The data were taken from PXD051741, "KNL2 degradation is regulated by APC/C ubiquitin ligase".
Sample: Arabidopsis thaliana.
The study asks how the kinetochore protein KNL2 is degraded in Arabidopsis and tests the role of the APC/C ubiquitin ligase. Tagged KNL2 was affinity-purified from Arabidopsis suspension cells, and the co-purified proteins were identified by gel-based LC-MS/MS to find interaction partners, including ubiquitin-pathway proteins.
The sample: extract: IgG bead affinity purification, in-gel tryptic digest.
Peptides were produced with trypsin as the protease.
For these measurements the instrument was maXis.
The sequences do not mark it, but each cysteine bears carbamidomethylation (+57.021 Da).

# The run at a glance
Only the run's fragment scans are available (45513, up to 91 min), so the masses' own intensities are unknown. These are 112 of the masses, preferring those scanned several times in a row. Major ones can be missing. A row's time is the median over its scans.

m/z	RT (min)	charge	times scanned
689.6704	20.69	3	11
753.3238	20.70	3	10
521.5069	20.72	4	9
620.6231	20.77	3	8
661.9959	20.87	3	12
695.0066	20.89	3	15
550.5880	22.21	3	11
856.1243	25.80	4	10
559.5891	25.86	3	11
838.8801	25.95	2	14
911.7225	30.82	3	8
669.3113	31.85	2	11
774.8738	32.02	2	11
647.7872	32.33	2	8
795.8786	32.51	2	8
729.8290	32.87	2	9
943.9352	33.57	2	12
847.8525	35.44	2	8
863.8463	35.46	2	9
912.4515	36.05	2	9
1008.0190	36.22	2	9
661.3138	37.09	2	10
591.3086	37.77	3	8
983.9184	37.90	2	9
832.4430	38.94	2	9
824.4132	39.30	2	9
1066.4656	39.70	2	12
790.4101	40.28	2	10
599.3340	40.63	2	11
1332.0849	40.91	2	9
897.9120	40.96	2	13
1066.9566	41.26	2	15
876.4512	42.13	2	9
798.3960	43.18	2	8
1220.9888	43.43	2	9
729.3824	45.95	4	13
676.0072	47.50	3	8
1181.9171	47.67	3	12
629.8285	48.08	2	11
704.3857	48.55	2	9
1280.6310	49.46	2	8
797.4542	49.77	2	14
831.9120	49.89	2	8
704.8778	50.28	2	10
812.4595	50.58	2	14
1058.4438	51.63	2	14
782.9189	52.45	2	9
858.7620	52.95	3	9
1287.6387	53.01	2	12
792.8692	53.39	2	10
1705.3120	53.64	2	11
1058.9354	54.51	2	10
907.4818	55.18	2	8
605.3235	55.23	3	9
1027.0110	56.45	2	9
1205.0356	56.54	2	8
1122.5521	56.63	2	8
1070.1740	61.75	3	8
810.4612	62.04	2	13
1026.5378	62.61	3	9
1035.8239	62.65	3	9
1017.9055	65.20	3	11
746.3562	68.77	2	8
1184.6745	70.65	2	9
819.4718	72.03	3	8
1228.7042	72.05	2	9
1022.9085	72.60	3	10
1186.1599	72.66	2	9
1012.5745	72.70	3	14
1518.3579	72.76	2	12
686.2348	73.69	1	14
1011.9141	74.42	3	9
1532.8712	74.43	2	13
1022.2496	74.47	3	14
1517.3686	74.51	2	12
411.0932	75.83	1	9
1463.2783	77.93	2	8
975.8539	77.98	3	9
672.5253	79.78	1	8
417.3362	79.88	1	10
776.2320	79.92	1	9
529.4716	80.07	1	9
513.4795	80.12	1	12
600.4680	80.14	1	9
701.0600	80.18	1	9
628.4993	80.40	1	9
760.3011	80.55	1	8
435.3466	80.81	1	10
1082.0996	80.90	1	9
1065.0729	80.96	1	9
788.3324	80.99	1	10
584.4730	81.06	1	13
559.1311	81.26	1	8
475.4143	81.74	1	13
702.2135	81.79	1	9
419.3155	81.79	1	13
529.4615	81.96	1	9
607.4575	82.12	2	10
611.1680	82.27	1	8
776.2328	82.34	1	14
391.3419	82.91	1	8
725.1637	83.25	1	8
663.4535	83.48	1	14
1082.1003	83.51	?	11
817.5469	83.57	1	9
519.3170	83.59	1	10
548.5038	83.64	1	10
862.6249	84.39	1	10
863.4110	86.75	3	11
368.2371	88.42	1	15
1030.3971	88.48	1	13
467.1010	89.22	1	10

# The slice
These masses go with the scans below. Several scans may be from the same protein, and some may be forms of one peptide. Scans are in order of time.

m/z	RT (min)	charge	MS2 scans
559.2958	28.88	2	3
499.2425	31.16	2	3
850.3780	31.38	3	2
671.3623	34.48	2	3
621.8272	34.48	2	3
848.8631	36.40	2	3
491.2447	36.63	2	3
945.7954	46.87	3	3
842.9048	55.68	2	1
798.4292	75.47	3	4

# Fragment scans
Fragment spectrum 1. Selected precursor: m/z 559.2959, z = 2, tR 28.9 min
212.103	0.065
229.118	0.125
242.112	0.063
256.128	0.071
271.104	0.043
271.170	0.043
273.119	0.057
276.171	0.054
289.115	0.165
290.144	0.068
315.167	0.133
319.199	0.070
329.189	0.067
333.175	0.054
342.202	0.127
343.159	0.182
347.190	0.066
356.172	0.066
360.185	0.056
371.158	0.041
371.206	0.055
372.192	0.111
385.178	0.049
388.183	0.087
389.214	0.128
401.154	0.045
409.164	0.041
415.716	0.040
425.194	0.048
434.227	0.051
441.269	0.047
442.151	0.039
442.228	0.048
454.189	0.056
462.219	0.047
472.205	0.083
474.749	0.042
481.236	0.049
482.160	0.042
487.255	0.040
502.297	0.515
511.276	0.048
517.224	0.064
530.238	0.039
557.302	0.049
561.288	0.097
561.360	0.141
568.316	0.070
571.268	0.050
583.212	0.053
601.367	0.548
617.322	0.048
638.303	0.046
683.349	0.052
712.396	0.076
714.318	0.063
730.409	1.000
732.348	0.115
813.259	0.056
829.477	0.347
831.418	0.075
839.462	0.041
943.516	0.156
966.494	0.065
Match: SSNVEVIVDR (firm, 99%)
Fragment matches: y6+ (730.409), y5+ (601.367), y4+ (502.297), y7+ (829.477), internal NVE (343.159), b3+ (289.115), y8+ (943.516), y3+ (389.214), internal EVI (342.202), internal VE (229.118), y3-NH3+ (372.192), b4+ (388.183), y6-H2O+ (712.396), y2+ (290.144), b5+ (517.224), y2-NH3+ (273.119), a4+ (360.185), y3-H2O+ (371.206), internal NVEV (442.228), internal VEVI (441.269), b3-H2O+ (271.104), b4-NH3+ (371.158)

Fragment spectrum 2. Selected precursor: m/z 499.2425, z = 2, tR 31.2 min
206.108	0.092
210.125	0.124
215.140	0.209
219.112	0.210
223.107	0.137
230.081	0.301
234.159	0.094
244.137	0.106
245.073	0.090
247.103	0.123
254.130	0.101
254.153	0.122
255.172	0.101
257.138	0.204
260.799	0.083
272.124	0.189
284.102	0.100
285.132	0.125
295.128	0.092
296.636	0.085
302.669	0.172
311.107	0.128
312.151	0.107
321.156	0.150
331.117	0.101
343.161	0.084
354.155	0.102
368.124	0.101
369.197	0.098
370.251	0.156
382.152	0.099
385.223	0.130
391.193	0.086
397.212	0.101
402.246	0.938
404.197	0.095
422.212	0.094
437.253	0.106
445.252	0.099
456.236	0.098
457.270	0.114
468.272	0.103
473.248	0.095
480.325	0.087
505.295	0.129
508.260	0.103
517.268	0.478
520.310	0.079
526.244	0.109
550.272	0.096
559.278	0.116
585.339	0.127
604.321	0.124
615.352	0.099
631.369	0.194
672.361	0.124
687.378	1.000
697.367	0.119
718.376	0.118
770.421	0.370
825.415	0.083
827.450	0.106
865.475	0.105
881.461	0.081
Match: YM(ox)GIDGLGR (firm, 98%)
Fragment matches: y7+ (687.378), y4+ (402.246), y5+ (517.268), y4-NH3+ (385.223), b2+ (311.107), b3+ (368.124), internal GIDG (343.161)

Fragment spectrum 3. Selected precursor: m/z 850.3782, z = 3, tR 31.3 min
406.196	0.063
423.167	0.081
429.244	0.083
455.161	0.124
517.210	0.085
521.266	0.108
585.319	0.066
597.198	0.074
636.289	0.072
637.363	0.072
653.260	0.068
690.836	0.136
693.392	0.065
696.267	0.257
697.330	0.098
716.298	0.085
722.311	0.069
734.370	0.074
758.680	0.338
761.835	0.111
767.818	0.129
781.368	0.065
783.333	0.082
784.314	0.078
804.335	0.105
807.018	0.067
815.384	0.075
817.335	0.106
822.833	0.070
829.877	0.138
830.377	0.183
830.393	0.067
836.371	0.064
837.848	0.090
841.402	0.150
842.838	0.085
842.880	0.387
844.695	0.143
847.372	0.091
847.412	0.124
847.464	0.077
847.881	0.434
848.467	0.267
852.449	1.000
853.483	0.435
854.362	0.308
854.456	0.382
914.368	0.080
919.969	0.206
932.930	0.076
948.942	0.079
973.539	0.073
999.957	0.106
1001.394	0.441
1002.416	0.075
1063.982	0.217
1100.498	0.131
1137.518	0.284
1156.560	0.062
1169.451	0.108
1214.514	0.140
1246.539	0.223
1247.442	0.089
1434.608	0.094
Match: SGMFETTDYHPQDHHEVPTHAL (tentative, 60%)
Fragment matches: y19+++ (758.680), y19++ (1137.518), y18++ (1063.982), parent-NH3+++ (844.695), y12++ (690.836), b10+ (1169.451), b4+ (423.167), y16++ (948.942), y6+ (637.363), b6+ (653.260)

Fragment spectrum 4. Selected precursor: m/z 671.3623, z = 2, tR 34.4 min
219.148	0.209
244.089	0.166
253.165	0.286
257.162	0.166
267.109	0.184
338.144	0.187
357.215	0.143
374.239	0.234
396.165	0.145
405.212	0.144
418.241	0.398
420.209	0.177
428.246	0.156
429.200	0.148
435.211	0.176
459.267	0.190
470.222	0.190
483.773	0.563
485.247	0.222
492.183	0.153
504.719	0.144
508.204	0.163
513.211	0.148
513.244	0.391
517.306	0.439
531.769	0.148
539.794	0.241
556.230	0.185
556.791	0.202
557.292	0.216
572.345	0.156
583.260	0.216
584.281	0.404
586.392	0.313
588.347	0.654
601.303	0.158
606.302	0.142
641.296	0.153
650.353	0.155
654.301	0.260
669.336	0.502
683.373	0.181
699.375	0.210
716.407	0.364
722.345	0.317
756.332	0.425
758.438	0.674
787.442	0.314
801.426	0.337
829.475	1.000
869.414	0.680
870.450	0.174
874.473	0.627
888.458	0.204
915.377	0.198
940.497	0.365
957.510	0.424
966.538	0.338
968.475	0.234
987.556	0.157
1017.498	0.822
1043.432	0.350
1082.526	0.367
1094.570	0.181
Match: VFEHAGDLVNIK (firm, 99%)
Fragment matches: y8+ (829.475), b8+ (869.414), y7+ (758.438), y9++ (483.773), b7+ (756.332), b5+ (584.281), b4+ (513.244), b10+ (1082.526), y9+ (966.538), y5+ (586.392), b9+ (968.475), y3+ (374.239), a4+ (485.247), a2+ (219.148), internal EHA (338.144), b8++ (435.211), b6+ (641.296), y3-NH3+ (357.215)

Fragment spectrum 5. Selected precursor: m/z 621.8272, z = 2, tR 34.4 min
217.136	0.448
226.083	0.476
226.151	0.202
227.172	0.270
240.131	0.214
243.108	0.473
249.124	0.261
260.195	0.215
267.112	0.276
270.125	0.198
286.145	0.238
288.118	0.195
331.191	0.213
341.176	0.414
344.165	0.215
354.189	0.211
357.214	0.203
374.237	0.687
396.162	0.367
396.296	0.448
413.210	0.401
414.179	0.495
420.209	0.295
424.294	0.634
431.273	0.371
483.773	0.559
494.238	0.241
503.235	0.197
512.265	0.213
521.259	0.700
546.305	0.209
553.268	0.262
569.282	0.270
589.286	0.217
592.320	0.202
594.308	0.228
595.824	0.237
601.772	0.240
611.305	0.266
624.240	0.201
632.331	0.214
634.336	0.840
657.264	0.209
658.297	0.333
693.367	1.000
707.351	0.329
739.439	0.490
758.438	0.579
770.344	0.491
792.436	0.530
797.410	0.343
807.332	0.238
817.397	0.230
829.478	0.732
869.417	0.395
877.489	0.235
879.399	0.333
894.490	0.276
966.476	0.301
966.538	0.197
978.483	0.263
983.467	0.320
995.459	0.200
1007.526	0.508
Against scan 4, this peptide measures about 99.07 Da lighter. Shared peaks include that scan's y3+, y7+, y8+, y9+ and y9++. Shifted by that mass: scan 4's b4+ to 414.179 (b3+ here), b7+ to 657.264 (b6+ here), b8+ to 770.344 (b7+ here), b9+ to 869.417 (b8+ here), b10+ to 983.467 (b9+ here).
Match: FEHAGDLVNIK (firm, 99%)
Fragment matches: y8+ (829.478), y3+ (374.237), y7+ (758.438), y9++ (483.773), b3+ (414.179), b7+ (770.344), b8+ (869.417), b3-H2O+ (396.162), b9+ (983.467), a2+ (249.124), y2+ (260.195), b6+ (657.264), y3-NH3+ (357.214), y9+ (966.538)

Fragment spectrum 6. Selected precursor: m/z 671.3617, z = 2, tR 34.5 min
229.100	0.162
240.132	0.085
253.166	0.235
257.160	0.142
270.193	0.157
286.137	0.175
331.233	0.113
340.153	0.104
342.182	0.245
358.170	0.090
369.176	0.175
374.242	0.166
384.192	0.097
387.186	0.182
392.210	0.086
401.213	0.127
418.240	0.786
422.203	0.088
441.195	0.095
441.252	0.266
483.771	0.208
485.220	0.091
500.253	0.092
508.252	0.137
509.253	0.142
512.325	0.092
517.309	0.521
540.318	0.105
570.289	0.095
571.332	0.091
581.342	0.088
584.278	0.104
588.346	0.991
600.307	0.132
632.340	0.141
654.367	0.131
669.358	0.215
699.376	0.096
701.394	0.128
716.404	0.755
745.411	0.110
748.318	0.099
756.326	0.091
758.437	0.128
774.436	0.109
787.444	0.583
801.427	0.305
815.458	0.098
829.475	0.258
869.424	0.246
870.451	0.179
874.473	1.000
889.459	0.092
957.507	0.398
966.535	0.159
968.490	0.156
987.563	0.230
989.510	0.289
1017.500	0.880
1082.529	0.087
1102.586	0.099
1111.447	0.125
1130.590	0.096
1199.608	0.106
The same precursor as scan 4 and at about the same time. The peaks in common include scan 4's b8+, b9+, b10+, y3+, y7+, y8+, y9+ and y9++.
Match: VFEHAGDLVNIK (good, 90%)
Fragment matches: y8+ (829.475), b8+ (869.424), y9++ (483.771), y3+ (374.242), y9+ (966.535), b9+ (968.490), y7+ (758.437), b5+ (584.278), b7+ (756.326), b3-H2O+ (358.170), b10+ (1082.529)

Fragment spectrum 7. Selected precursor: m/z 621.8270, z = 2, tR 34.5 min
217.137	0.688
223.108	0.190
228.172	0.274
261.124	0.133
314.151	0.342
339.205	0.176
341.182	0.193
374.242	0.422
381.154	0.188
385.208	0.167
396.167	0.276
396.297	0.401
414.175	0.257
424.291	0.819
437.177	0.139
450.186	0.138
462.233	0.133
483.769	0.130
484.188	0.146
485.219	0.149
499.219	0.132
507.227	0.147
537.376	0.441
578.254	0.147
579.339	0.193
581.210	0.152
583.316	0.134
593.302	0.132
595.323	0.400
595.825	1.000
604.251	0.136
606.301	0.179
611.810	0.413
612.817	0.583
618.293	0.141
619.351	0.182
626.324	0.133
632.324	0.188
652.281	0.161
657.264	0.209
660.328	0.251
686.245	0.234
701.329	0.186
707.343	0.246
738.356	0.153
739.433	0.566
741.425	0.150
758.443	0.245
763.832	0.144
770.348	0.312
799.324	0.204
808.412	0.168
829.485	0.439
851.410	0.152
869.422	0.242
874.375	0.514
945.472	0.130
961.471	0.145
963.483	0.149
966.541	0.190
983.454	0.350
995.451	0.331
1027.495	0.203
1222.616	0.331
The same precursor as scan 5 and at about the same time. The peaks in common include that scan's b7+, b8+, b9+, y3+, y7+, y8+, y9+ and y9++.
Match: FEHAGDLVNIK (firm, 99%)
Fragment matches: parent-H2O++ (612.817), y8+ (829.485), y3+ (374.242), b9+ (983.454), b7+ (770.348), b3-H2O+ (396.167), b3+ (414.175), y7+ (758.443), b8+ (869.422), b6+ (657.264), y9+ (966.541), internal HAGD (381.154), internal GDLV (385.208), b8-H2O+ (851.410), y7-NH3+ (741.425), b4+ (485.219), y9++ (483.769)

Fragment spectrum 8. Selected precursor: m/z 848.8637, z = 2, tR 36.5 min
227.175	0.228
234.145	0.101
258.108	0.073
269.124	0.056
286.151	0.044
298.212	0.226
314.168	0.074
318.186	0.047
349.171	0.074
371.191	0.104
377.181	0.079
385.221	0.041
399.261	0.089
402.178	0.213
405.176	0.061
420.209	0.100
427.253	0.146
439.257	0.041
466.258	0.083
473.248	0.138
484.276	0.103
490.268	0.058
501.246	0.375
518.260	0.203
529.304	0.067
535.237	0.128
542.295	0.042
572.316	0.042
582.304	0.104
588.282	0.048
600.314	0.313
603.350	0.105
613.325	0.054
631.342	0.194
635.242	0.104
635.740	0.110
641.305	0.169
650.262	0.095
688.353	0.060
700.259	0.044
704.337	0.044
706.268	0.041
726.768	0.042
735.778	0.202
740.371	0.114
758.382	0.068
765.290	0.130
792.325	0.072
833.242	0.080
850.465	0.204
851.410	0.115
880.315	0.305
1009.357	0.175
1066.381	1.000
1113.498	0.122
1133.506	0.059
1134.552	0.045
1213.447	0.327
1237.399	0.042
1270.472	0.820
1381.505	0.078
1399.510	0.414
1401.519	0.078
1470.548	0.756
Match: LIAEGFGEDDDDADSK (firm, 99%)
Fragment matches: y10+ (1066.381), y12+ (1270.472), y14+ (1470.548), y13+ (1399.510), y11+ (1213.447), y8+ (880.315), b2+ (227.175), b3+ (298.212), y14++ (735.778), b6+ (631.342), y9+ (1009.357), b4+ (427.253), y7+ (765.290), y5+ (535.237), y12++ (635.740), a6+ (603.350), internal IAEG (371.191), b5+ (484.276), y2+ (234.145), y4+ (420.209), y6+ (650.262), a4+ (399.261), y13-H2O+ (1381.505), y3+ (349.171), internal IAE (314.168), internal AEG (258.108), y15++ (792.325), internal AEGF (405.176), y13++ (700.259), y14-H2O++ (726.768)

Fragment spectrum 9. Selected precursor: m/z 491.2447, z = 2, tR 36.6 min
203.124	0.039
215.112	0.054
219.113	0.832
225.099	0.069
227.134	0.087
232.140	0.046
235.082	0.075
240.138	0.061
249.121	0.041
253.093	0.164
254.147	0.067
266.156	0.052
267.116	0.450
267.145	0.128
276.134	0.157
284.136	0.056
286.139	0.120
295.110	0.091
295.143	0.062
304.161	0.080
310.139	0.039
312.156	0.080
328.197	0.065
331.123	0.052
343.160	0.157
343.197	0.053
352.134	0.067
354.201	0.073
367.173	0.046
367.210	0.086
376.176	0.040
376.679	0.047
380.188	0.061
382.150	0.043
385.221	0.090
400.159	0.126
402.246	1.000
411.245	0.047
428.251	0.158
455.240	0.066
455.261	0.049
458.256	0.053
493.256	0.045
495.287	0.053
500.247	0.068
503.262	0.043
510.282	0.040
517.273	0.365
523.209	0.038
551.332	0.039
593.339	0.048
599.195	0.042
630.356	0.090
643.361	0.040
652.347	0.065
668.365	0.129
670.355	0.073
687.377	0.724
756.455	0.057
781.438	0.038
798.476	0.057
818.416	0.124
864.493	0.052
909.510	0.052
Against scan 2, this peptide measures about 16.00 Da lighter. The peaks in common include that scan's y4+, y5+ and y7+. Shifted by that mass: scan 2's b2+ to 295.110, b3+ to 352.134.
Match: YMGIDGLGR (firm, 99%)
Fragment matches: y4+ (402.246), y7+ (687.377), a2+ (267.116), y5+ (517.273), internal GIDG (343.160), y8+ (818.416), internal GID (286.139), b2+ (295.110), y6+ (630.356), y4-NH3+ (385.221), y7-NH3+ (670.355), y5-NH3+ (500.247), b3+ (352.134), y3-NH3+ (328.197), y2-NH3+ (215.112), y2+ (232.140)

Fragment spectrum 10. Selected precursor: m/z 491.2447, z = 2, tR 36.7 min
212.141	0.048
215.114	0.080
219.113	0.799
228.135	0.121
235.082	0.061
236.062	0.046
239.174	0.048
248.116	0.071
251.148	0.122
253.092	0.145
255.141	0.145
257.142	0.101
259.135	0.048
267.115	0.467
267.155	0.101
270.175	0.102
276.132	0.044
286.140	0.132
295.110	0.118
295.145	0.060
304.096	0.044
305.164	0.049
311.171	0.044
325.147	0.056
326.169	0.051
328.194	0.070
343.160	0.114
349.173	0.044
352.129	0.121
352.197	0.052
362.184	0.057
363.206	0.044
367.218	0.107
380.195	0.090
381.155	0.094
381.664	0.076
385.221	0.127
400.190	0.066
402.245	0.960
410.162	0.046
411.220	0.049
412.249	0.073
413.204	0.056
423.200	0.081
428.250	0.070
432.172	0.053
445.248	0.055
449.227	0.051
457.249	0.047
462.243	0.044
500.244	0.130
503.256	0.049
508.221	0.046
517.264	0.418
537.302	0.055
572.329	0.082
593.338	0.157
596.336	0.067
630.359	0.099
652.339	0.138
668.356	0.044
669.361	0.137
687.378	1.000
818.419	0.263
The same precursor as scan 9 and at about the same time. The peaks in common include scan 9's b2+, b3+, y4+, y5+, y6+, y7+ and y8+.
Match: YMGIDGLGR (firm, 99%)
Fragment matches: y7+ (687.378), y4+ (402.245), a2+ (267.115), y5+ (517.264), y8+ (818.419), y7-H2O+ (669.361), internal GID (286.140), y5-NH3+ (500.244), y4-NH3+ (385.221), b3+ (352.129), internal GLG (228.135), b2+ (295.110), internal GIDG (343.160), y6+ (630.359), y2-NH3+ (215.114), y3-NH3+ (328.194), y5++ (259.135)

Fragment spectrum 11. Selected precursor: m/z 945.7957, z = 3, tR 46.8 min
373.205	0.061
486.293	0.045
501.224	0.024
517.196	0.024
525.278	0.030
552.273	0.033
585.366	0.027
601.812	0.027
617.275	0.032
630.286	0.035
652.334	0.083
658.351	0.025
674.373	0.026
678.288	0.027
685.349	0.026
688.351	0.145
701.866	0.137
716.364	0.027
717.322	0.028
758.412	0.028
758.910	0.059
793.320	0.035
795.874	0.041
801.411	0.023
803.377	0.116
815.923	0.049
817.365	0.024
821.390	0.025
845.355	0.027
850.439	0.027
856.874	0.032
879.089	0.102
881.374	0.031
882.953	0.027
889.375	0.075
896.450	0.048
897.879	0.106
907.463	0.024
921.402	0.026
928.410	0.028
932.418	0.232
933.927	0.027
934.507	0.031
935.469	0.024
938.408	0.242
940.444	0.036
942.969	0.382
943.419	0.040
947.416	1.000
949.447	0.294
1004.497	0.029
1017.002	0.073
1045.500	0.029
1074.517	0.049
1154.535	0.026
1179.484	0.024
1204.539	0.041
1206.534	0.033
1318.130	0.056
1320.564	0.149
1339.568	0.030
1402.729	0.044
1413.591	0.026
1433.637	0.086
Match: ISPDIAEQHQLAVIDCLEDPDDTLK (good, 90%)
Fragment matches: y8+ (932.418), y11+ (1320.564), y6+ (688.351), b13++ (701.866), y7+ (803.377), y23+++ (879.089), y12+ (1433.637), b12++ (652.334), b18++ (1017.002), y23++ (1318.130), b15++ (815.923), b19++ (1074.517), b13+ (1402.729), y9+ (1045.500), y12++ (717.322), b14++ (758.412)

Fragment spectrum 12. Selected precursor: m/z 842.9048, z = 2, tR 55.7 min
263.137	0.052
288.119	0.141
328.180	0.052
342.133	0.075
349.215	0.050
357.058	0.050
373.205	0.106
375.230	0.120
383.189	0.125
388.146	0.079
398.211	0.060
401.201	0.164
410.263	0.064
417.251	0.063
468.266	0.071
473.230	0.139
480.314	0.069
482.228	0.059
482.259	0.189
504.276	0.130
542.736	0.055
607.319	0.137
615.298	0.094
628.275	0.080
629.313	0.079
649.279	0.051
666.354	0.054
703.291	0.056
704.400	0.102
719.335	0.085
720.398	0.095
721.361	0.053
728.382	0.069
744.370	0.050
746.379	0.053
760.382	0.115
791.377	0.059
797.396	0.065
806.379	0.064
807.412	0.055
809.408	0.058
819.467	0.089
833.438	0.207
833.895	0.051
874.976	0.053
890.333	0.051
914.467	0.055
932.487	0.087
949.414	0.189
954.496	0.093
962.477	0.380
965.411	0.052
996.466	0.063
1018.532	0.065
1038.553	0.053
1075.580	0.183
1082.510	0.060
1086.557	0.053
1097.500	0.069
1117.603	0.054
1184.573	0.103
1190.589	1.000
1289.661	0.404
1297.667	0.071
Match: NASDIM(ox)SMVLGDLFR (tentative, 60%) or NASDIMSM(ox)VLGDLFR (speculative, 30%)
Fragment matches (first sequence): y5+ (607.319), y10+ (1184.573), y6+ (720.398), y7+ (819.467), y8-H2O+ (932.487), b4+ (388.146), y11+ (1297.667), b9+ (965.411), parent-H2O++ (833.895)

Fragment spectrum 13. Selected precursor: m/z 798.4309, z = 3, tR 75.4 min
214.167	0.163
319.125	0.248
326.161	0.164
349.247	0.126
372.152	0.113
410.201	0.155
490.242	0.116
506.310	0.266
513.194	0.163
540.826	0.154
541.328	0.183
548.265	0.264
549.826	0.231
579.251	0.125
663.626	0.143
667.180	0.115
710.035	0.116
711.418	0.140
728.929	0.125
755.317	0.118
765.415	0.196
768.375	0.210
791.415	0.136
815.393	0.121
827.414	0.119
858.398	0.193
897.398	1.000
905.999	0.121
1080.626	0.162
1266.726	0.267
Match: LPSLFLQVISWVLGEYGTADGK (tentative, 60%)
Fragment matches: y9+ (897.398), b11-H2O+ (1266.726), y6+ (548.265), b10-H2O+ (1080.626)

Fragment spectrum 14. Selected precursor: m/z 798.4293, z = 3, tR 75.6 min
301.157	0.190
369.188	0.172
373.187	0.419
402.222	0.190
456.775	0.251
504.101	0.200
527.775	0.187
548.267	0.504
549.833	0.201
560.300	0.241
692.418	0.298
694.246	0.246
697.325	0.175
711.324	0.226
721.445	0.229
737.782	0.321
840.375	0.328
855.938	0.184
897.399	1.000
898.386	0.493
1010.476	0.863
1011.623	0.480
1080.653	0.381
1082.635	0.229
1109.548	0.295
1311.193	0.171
Match: LPSLFLQVISWVLGEYGTADGK (good, 90%)
Fragment matches: y9+ (897.399), y10+ (1010.476), y6+ (548.267), b9+ (1011.623), internal SWV (373.187), b10-H2O+ (1080.653), y8+ (840.375), y11+ (1109.548), y7+ (711.324)

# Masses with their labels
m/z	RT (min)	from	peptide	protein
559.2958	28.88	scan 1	SSNVEVIVDR	At1g31730
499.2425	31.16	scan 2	YM(ox)GIDGLGR	At1g31730
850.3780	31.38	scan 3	SGMFETTDYHPQDHHEVPTHAL (uncertain)	At1g31730, if the peptide is right
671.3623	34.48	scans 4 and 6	VFEHAGDLVNIK	At1g31730
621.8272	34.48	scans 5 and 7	FEHAGDLVNIK	At1g31730
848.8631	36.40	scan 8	LIAEGFGEDDDDADSK	At1g31730
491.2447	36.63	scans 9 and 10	YMGIDGLGR	At1g31730
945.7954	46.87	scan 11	ISPDIAEQHQLAVIDCLEDPDDTLK	At1g31730
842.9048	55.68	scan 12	NASDIM(ox)SMVLGDLFR (site uncertain)	At1g31730
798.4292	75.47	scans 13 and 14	LPSLFLQVISWVLGEYGTADGK	At1g31730

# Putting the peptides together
- Scans 1, 2, 4, 5, 6, 7, 8, 9, 10, 11, 12 and 14: 8 peptides of AP-4 complex subunit epsilon (At1g31730, Q8L7A9). These scans cover residues 279-293, 343-351, 355-379, 392-401, 443-454, 462-477 and 495-516 of its 938 residues. Scans 3 and 13 may belong here too.